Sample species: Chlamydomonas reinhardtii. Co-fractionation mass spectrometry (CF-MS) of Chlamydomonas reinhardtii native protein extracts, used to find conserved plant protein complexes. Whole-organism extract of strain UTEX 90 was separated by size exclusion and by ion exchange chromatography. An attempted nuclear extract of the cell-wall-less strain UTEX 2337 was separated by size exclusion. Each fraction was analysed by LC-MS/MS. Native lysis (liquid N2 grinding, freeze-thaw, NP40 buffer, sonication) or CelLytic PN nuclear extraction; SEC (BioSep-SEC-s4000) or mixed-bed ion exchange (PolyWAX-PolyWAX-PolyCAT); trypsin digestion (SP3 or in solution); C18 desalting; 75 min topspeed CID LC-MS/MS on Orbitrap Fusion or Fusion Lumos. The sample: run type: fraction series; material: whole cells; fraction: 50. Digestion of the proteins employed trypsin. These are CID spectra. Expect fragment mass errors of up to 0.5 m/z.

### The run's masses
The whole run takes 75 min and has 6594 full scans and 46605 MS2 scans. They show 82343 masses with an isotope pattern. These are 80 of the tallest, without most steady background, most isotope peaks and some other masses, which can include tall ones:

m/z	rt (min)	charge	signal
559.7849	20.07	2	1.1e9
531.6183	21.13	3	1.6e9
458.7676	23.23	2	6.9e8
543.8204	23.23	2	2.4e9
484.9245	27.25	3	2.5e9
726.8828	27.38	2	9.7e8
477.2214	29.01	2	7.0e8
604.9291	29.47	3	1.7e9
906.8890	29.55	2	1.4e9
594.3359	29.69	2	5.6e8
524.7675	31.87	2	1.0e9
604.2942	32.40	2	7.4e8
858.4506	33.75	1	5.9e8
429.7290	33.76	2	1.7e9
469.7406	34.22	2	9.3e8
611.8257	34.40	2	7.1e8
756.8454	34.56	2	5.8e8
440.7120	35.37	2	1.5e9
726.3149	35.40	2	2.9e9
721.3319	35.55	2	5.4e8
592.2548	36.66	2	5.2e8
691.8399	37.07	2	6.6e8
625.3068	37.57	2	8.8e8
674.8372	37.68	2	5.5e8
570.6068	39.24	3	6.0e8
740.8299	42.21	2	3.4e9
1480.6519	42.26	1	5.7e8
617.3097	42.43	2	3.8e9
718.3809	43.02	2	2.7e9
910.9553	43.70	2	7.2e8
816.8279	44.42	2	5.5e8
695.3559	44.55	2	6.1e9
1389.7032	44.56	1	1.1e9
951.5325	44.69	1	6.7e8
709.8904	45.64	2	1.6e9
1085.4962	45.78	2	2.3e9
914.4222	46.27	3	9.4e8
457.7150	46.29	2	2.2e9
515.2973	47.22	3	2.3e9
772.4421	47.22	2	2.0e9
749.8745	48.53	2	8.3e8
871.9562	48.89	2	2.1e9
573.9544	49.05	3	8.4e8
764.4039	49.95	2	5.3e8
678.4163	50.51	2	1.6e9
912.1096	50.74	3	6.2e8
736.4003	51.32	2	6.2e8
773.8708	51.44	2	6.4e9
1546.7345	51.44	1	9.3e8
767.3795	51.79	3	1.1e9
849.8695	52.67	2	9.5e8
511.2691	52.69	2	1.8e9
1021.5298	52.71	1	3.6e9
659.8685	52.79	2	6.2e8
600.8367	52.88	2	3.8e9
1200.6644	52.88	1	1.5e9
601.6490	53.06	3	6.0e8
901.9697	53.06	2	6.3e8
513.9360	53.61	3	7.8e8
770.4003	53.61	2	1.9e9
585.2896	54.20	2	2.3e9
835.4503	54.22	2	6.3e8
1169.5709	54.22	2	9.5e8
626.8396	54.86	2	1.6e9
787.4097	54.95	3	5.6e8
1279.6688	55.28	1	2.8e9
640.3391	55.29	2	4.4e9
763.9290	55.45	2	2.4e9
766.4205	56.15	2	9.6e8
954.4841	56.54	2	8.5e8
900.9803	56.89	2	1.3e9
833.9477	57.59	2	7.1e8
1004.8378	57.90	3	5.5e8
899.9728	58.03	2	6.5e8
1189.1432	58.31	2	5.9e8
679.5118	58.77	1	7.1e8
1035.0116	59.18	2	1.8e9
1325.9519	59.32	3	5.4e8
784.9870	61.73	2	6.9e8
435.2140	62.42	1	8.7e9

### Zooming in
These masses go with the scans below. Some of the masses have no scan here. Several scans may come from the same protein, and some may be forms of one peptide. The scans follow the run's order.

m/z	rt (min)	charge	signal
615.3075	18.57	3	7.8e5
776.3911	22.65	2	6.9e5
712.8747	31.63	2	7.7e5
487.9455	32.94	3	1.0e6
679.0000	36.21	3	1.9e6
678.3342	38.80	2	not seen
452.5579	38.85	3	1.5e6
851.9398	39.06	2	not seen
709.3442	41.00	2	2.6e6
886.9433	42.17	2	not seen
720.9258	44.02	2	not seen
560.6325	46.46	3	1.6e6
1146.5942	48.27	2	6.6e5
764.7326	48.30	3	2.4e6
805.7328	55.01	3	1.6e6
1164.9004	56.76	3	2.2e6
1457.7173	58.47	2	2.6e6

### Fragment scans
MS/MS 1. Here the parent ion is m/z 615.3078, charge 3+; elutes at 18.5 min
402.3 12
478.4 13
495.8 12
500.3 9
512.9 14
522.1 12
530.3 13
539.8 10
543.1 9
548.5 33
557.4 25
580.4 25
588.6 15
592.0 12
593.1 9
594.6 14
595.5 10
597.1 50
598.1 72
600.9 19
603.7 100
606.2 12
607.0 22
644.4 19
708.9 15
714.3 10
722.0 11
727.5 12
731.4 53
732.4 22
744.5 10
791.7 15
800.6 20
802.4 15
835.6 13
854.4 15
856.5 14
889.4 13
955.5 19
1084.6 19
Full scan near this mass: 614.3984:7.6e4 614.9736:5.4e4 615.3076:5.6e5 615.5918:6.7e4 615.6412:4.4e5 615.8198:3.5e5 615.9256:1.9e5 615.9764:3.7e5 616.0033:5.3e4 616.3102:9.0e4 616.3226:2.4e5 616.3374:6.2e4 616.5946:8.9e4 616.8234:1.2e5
Proposed peptide: LMQSHTGVTSASNQNLR
Est. probability: 0.99
Next best: n/a
Protein: Response regulatory domain-containing protein (CHLRE_10g446450v5, A0A2K3DAV8)
What each peak is:
731.4,y(6)
597.1,b(5)
548.5,b(11)-18^2+
557.4,b(11)^2+
732.4,y(6) isotope
800.6,y(15)^2+
644.4,y(5)
955.5,b(9)
600.9,b(12)^2+
854.4,b(8)
802.4,y(7)
512.9,b(10)-18^2+
530.3,y(4)
478.4,b(9)^2+
889.4,y(8)
835.6,b(16)^2+
592.0,b(12)-18^2+
522.1,b(10)^2+
402.3,y(3)
495.8,y(9)^2+
722.0,b(14)^2+
714.3,y(6)-17

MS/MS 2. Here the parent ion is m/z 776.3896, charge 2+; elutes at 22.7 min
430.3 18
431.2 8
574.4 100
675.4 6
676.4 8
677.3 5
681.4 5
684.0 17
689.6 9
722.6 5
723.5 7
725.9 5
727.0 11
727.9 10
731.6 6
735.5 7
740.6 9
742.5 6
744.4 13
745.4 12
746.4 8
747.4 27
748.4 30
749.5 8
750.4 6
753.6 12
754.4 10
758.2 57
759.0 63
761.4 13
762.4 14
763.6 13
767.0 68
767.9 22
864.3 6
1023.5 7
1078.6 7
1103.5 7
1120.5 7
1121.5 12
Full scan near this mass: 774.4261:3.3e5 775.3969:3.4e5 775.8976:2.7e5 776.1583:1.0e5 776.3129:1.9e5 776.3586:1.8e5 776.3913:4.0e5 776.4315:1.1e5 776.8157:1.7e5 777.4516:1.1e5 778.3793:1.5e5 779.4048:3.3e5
Proposed peptide: AIGLGN(deam)GSAADKDAYK
Est. probability: 0.40
Next best: AIGLGNGSAADKDAYK selected as M+1, probability 0.15
Protein: glutamate synthase (ferredoxin) (CHLRE_12g514050v5, A0A2K3D3L7), if the peptide is right
What each peak is, assuming the first:
767.0,precursor-18^2+
742.5,b(9)
675.4,y(14)-18^2+
864.3,y(8)-17

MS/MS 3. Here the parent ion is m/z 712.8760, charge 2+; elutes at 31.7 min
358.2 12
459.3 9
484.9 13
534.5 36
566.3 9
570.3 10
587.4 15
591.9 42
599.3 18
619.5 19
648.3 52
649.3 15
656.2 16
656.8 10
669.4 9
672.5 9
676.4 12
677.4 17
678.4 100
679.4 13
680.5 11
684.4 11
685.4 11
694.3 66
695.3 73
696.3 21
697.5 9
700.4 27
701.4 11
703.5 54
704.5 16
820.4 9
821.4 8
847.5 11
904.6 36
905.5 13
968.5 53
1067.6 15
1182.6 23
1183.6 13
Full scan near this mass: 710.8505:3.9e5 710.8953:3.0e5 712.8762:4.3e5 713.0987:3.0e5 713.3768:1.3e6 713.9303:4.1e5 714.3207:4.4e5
Proposed peptide: LEDYGFIQSKPK
Est. probability: 0.99
Next best: n/a
Protein: glutamate synthase (ferredoxin) (CHLRE_12g514050v5, A0A2K3D3L7)
What each peak is:
703.5,precursor-18^2+
591.9,y(10)^2+
904.6,y(8)
534.5,y(9)^2+
700.4,y(6)
1182.6,y(10)
587.4,y(5)
1067.6,y(9)
1183.6,y(10) isotope
905.5,y(8) isotope
358.2,b(3)
847.5,y(7)
701.4,y(6) isotope
570.3,y(5)-17
820.4,b(7)-18
459.3,y(4)

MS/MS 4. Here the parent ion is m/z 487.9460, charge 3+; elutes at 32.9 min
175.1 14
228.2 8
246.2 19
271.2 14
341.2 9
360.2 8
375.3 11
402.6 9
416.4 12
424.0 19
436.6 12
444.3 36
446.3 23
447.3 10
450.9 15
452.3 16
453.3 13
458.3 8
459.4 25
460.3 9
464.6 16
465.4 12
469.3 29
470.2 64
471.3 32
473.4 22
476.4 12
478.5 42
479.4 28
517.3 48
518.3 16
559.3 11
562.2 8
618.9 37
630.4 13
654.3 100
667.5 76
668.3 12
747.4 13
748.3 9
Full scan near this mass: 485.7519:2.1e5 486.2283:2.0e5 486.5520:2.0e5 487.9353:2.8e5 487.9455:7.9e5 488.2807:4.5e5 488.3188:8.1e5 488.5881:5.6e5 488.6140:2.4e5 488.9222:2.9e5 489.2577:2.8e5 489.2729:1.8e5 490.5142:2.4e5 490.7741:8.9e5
Proposed peptide: KPYKEWLAASLR
Est. probability: 0.99
Next best: n/a
Protein: glutamate synthase (ferredoxin) (CHLRE_12g514050v5, A0A2K3D3L7)
What each peak is:
667.5,y(11)^2+
517.3,y(5) or b(4)
618.9,y(10)^2+
446.3,y(4)
473.4,y(8)^2+ or b(7)^2+
175.1,y(1)
271.2,y(2)-17
630.4,y(6)
375.3,y(3)
447.3,y(4) isotope

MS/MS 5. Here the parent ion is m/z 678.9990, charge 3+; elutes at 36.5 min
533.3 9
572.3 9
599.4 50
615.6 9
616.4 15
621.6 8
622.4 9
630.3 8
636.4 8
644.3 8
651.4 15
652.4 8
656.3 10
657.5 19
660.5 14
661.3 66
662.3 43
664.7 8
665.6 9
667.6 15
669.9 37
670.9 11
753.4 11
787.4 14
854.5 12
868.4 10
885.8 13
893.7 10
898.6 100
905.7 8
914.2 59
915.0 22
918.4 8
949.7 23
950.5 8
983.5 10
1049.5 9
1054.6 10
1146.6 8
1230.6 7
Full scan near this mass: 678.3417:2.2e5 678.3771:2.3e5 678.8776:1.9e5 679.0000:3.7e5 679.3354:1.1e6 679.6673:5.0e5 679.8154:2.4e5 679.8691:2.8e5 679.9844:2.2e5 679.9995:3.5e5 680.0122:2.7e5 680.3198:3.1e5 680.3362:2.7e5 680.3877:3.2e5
Proposed peptide: HAGGPMEMGLAETHQTLVR
Est. probability: 0.99
Next best: n/a
Protein: glutamate synthase (ferredoxin) (CHLRE_12g514050v5, A0A2K3D3L7)
What each peak is:
914.2,y(17)^2+
949.7,y(18)^2+
616.4,y(5)
885.8,y(16)^2+
854.5,y(7)
753.4,y(6)
983.5,y(8)
868.4,b(9)
1054.6,y(9)
533.3,b(6)-18 or y(14)-18^3+

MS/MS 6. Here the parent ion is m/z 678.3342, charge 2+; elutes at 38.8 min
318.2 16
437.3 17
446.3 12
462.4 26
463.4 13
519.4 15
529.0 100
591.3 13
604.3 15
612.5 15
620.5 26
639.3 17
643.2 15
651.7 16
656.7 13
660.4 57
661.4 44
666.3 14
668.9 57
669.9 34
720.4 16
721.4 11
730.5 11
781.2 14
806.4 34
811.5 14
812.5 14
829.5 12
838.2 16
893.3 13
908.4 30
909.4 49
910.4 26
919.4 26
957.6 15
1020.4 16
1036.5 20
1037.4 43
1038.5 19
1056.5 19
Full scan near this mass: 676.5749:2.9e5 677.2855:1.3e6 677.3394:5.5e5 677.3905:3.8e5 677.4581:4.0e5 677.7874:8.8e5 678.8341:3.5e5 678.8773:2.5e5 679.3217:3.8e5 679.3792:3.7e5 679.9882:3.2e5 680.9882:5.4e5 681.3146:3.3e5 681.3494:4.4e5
Proposed peptide: WLHLSDVDGEGK
Est. probability: 0.90
Next best: n/a
Protein: glutamate synthase (ferredoxin) (CHLRE_12g514050v5, A0A2K3D3L7)
What each peak is:
529.0,y(10)^2+
668.9,precursor-18^2+
806.4,y(8)
919.4,y(9)
1056.5,y(10)
437.3,b(3)
604.3,y(6)

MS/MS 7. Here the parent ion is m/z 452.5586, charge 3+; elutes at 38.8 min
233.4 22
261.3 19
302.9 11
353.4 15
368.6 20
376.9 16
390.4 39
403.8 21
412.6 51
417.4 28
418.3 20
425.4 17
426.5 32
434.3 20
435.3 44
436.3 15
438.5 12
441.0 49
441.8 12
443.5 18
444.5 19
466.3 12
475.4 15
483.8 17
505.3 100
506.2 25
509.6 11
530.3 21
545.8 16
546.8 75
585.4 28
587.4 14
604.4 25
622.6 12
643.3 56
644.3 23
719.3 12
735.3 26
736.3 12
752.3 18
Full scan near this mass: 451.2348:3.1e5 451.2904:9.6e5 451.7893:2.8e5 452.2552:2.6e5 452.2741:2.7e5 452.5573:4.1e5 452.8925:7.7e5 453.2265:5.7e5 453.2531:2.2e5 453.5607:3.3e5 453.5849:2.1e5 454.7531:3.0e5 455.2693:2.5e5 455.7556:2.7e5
Proposed peptide: WLHLSDVDGEGK
Est. probability: 0.99
Next best: n/a
Protein: glutamate synthase (ferredoxin) (CHLRE_12g514050v5, A0A2K3D3L7)
What each peak is:
505.3,y(5)
390.4,y(4)
426.5,b(7)^2+
417.4,b(7)-18^2+
585.4,y(11)^2+
604.4,y(6)
506.2,y(5) isotope
403.8,y(8)^2+
752.3,b(6)
483.8,b(8)^2+
376.9,b(6)^2+
719.3,y(7)
302.9,y(6)^2+

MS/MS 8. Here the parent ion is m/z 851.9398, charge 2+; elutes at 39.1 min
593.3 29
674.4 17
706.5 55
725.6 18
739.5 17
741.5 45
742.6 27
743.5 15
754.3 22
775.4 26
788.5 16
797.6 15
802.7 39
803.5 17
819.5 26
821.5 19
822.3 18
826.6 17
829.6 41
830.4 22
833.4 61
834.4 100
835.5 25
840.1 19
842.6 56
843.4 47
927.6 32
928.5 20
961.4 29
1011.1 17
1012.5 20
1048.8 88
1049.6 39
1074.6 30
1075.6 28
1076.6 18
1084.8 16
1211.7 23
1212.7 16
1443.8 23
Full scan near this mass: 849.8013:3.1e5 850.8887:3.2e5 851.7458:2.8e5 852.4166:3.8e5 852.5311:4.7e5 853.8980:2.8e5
Proposed peptide: AYQQHFADSPVAVLR selected as M+1
Est. probability: 0.75
Next best: n/a
Protein: glutamate synthase (ferredoxin) (CHLRE_12g514050v5, A0A2K3D3L7), if the peptide is right
What each peak is:
842.6,precursor-18^2+
741.5,y(7)
927.6,y(9)
1074.6,y(10)
961.4,b(8)
742.6,y(7) isotope
775.4,b(6)
1211.7,y(11)
928.5,y(9) isotope
725.6,y(13)-18^2+
1212.7,y(11) isotope

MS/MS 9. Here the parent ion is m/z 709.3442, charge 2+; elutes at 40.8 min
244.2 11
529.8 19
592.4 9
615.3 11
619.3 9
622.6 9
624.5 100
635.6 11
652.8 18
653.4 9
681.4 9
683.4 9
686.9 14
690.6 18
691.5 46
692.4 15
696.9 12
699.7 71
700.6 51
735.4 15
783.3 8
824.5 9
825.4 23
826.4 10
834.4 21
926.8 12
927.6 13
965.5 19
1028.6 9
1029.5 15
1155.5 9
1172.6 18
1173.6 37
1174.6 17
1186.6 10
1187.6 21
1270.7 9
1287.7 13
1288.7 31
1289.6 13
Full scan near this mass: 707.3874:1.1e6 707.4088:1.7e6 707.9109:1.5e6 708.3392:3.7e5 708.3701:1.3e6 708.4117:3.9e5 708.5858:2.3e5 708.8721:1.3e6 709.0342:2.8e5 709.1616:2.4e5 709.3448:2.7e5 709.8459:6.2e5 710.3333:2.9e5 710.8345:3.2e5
Proposed peptide: LGPGQMVC(cam)ADLEK
Est. probability: 0.99
Next best: n/a
Protein: glutamate synthase (ferredoxin) (CHLRE_12g514050v5, A0A2K3D3L7)
What each peak is:
624.5,y(11)^2+
825.4,b(8)-18
834.4,y(7)
965.5,y(8)
652.8,y(12)^2+
735.4,y(6)
1029.5,b(10)
826.4,b(8)-18 isotope
683.4,b(7)

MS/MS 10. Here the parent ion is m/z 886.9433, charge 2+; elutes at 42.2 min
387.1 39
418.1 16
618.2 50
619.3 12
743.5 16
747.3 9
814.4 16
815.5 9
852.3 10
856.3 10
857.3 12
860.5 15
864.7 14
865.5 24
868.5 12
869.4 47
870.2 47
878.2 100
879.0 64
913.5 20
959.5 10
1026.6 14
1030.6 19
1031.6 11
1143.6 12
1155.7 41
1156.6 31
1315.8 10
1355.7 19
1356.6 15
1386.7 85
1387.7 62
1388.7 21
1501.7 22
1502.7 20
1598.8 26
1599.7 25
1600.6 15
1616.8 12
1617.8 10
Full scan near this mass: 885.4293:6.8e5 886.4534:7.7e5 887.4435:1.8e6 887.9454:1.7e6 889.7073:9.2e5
Proposed peptide: RDDATAIAVLEAENER
Est. probability: 0.99
Next best: n/a
Protein: Uncharacterized protein (CHLRE_02g092451v5, A0A2K3E184)
What each peak is:
878.2,precursor-18^2+
1386.7,y(13)
1387.7,y(13) isotope
618.2,y(5)
1155.7,b(11)
387.1,b(3)
1156.6,b(11) isotope
1598.8,b(15)
1501.7,y(14)
1502.7,y(14) isotope
913.5,b(9)
1030.6,y(9)
1355.7,b(13)
814.4,b(8)
418.1,y(3)
743.5,b(7)
1356.6,b(13) isotope
860.5,y(7)
1026.6,b(10)
1616.8,y(15)
619.3,y(5) isotope
1143.6,y(10)
1031.6,y(9) isotope
1617.8,y(15) isotope
1315.8,y(12)
959.5,y(8)
747.3,y(6)
815.5,b(8) isotope

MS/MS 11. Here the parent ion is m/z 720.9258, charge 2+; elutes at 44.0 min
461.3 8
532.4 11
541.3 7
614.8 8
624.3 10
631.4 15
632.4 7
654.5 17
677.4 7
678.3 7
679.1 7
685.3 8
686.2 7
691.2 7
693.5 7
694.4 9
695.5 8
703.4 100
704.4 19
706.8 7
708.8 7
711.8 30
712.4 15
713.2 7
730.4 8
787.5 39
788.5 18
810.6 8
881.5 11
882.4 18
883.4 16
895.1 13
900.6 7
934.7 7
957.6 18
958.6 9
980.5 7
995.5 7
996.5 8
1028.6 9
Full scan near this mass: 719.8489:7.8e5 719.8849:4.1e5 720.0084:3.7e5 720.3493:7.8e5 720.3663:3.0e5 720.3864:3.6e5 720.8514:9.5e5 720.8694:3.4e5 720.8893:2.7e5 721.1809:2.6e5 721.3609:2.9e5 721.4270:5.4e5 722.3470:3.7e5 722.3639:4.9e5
Proposed peptide: LVAEAGIGVVASGVAK
Est. probability: 0.99
Next best: n/a
Protein: glutamate synthase (ferredoxin) (CHLRE_12g514050v5, A0A2K3D3L7)
What each peak is:
787.5,y(9)
711.8,precursor-18^2+
957.6,y(11)
788.5,y(9) isotope
654.5,b(7)
631.4,y(7)
532.4,y(6)
1028.6,y(12)
958.6,y(11) isotope
614.8,y(14)^2+
810.6,b(9)
730.4,y(8)
461.3,y(5)
693.5,b(8)-18
980.5,b(11)
632.4,y(7) isotope
900.6,y(10)
541.3,b(6)

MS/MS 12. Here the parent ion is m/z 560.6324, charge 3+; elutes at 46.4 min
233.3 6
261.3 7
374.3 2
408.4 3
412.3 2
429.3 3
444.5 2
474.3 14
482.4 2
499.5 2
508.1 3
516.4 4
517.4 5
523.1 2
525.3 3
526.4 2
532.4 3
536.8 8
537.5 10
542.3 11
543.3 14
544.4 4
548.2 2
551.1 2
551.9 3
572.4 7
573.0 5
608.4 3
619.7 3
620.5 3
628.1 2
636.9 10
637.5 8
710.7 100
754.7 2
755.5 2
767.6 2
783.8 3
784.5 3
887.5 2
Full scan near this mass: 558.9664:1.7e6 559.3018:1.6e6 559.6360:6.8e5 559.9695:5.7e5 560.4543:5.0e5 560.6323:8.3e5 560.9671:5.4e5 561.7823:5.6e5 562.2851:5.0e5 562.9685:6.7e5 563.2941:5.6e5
Proposed peptide: LFFEAGKPGAMEAALK
Est. probability: 0.99
Next best: n/a
Protein: glutamate synthase (ferredoxin) (CHLRE_12g514050v5, A0A2K3D3L7)
What each peak is:
710.7,y(14)^2+
474.3,b(9)^2+ or y(14)^3+
636.9,y(13)^2+
536.8,y(11)^2+
572.4,y(12)^2+
261.3,b(2)
233.3,a(2)
408.4,b(3)
608.4,b(5)
767.6,b(15)^2+
444.5,y(9)^2+
887.5,y(9)

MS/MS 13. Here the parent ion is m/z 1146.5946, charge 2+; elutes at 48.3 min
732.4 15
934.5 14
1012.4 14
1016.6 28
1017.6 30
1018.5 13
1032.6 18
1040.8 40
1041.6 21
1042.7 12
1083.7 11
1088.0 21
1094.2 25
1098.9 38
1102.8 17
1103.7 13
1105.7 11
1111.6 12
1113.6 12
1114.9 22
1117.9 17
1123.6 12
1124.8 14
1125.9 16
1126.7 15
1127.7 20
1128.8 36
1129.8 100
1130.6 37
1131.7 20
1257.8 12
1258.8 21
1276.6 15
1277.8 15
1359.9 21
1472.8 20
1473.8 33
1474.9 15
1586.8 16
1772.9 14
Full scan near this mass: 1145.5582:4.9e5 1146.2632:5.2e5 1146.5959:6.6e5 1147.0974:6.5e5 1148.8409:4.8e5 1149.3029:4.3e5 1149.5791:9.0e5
Proposed peptide: VLGHNGEINTLQGNLNWVASR
Est. probability: 0.90
Next best: n/a
Protein: glutamate synthase (ferredoxin) (CHLRE_12g514050v5, A0A2K3D3L7)
What each peak is:
1040.8,y(19)^2+
1017.6,b(10)-18
1016.6,y(9)
1258.8,b(12)-18
1472.8,y(13)
1127.7,y(10)-17
1277.8,b(12) isotope
732.4,y(6)
1276.6,b(12)
1012.4,y(18)^2+
934.5,b(9)
1257.8,y(11)

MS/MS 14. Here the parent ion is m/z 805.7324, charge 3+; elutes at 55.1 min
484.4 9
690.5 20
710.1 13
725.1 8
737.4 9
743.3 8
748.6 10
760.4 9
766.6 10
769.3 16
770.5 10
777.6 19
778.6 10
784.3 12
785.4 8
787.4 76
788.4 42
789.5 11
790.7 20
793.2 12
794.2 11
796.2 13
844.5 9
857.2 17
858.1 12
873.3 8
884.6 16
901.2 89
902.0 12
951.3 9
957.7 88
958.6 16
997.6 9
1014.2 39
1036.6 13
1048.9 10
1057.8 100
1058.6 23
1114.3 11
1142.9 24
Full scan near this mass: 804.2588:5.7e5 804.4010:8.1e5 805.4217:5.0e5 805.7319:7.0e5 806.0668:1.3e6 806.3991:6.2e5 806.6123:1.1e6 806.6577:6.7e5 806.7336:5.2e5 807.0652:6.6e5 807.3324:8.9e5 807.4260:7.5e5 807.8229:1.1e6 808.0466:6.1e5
Proposed peptide: MGISLLSC(cam)YHGAQIFEAYGLGK
Est. probability: 0.99
Next best: n/a
Protein: glutamate synthase (ferredoxin) (CHLRE_12g514050v5, A0A2K3D3L7)
What each peak is:
1057.8,y(19)^2+
901.2,y(16)^2+
957.7,y(17)^2+
1014.2,y(18)^2+
1142.9,y(21)^2+
777.6,y(14)^2+
884.6,y(8)
710.1,b(13)^2+
1114.3,y(20)^2+
766.6,b(14)^2+
737.4,y(7)
844.5,b(8)-18
997.6,y(9)
743.3,y(20)^3+

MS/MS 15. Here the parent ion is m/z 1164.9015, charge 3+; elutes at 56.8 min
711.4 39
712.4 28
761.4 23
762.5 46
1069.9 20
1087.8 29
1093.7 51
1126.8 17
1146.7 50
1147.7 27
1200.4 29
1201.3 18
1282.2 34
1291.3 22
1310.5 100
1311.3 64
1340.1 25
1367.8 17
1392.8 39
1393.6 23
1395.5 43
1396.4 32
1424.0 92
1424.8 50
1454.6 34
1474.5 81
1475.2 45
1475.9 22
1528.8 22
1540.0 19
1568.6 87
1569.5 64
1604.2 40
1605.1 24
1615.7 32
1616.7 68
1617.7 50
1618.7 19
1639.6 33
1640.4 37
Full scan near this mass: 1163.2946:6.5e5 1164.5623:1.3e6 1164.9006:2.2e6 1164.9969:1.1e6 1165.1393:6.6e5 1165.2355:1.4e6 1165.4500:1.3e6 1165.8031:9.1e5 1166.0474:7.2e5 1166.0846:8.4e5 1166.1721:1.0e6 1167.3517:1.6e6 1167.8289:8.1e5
Proposed peptide: NVAAGMTGGLGYFLDEDGSFTDKVNTEIVSVQR selected as M+2
Est. probability: 0.60
Next best: NVAAGMTGGLGYFLDEDGSFTDKVN(deam)TEIVSVQR selected as M+1, probability 0.25
Protein: glutamate synthase (ferredoxin) (CHLRE_12g514050v5, A0A2K3D3L7)
What each peak is, assuming the first:
1310.5,y(23)^2+
1424.0,y(26)^2+
1568.6,y(29)^2+
1474.5,y(27)^2+
1395.5,y(25)^2+ or b(27)^2+
1604.2,y(30)^2+
1639.6,y(31)^2+
1200.4,y(21)^2+
1069.9,y(19)^2+ or y(30)^3+
1540.0,y(28)^2+
1126.8,y(20)^2+

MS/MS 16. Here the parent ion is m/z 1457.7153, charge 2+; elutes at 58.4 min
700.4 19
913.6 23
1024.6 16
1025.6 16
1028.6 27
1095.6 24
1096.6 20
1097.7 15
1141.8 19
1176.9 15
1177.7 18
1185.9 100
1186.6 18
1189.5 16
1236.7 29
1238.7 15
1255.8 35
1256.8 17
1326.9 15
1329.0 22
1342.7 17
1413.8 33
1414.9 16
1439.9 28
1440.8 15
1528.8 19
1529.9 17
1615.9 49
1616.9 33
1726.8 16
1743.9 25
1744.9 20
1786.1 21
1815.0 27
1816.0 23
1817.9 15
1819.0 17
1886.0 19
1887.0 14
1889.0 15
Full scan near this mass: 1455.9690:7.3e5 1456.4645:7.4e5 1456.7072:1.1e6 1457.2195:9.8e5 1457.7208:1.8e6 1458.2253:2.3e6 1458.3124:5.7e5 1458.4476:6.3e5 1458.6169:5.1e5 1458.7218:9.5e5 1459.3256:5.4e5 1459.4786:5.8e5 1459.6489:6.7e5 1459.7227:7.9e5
Proposed peptide: EAELTPLC(cam)NAAQSDSANLDNVAELLVR selected as M+1
Est. probability: 0.50
Next best: EAELTPLC(cam)N(deam)AAQSDSANLDNVAELLVR, probability 0.45
Protein: glutamate synthase (ferredoxin) (CHLRE_12g514050v5, A0A2K3D3L7)
What each peak is, assuming the first:
1185.9,y(22)^2+
1615.9,y(15)
1255.8,y(11)
1616.9,y(15) isotope
1413.8,y(13)
1815.0,y(17)
1028.6,y(9)
1743.9,y(16)
1816.0,y(17) isotope
913.6,y(8)
1744.9,y(16) isotope
1528.8,y(14)
1886.0,y(18)
1141.8,y(10)
700.4,y(6)
1529.9,y(14) isotope
1256.8,y(11) isotope
1414.9,y(13) isotope
1238.7,y(11)-17
1176.9,y(22)-18^2+
1326.9,y(12)
1887.0,y(18) isotope

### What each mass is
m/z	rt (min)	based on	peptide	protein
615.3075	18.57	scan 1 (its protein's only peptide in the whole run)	LMQSHTGVTSASNQNLR	Response regulatory domain-containing protein (A0A2K3DAV8) (rests on one peptide)
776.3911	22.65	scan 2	AIGLGN(deam)GSAADKDAYK (only a guess)	glutamate synthase (ferredoxin) (A0A2K3D3L7), if the peptide is right
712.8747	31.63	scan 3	LEDYGFIQSKPK	glutamate synthase (ferredoxin) (A0A2K3D3L7)
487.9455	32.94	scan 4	KPYKEWLAASLR	glutamate synthase (ferredoxin) (A0A2K3D3L7)
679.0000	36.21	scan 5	HAGGPMEMGLAETHQTLVR	glutamate synthase (ferredoxin) (A0A2K3D3L7)
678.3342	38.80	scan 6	WLHLSDVDGEGK	glutamate synthase (ferredoxin) (A0A2K3D3L7)
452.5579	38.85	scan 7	WLHLSDVDGEGK	glutamate synthase (ferredoxin) (A0A2K3D3L7)
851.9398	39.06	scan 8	AYQQHFADSPVAVLR selected as M+1 (uncertain)	glutamate synthase (ferredoxin) (A0A2K3D3L7), if the peptide is right
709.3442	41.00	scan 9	LGPGQMVC(cam)ADLEK	glutamate synthase (ferredoxin) (A0A2K3D3L7)
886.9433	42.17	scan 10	RDDATAIAVLEAENER	Uncharacterized protein (A0A2K3E184)
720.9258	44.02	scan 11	LVAEAGIGVVASGVAK	glutamate synthase (ferredoxin) (A0A2K3D3L7)
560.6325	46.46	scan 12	LFFEAGKPGAMEAALK	glutamate synthase (ferredoxin) (A0A2K3D3L7)
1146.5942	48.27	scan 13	VLGHNGEINTLQGNLNWVASR	glutamate synthase (ferredoxin) (A0A2K3D3L7)
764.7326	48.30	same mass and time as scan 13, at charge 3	VLGHNGEINTLQGNLNWVASR	glutamate synthase (ferredoxin) (A0A2K3D3L7)
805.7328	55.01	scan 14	MGISLLSC(cam)YHGAQIFEAYGLGK	glutamate synthase (ferredoxin) (A0A2K3D3L7)
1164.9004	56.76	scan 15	NVAAGMTGGLGYFLDEDGSFTDKVNTEIVSVQR selected as M+2 (uncertain)	glutamate synthase (ferredoxin) (A0A2K3D3L7)
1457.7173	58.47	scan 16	EAELTPLC(cam)NAAQSDSANLDNVAELLVR selected as M+1 (uncertain)	glutamate synthase (ferredoxin) (A0A2K3D3L7)

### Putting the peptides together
- Scans 3, 4, 5, 6, 7, 9, 11, 12, 13, 14, 15 and 16: 11 peptides of glutamate synthase (ferredoxin) (CHLRE_12g514050v5, A0A2K3D3L7). These scans cover residues 329-349, 362-388, 493-505, 522-533, 678-693, 829-850, 892-903, 1018-1029, 1142-1157, 1182-1200 and 1525-1557 of its 1629 residues. Scans 2 and 8 may belong here too.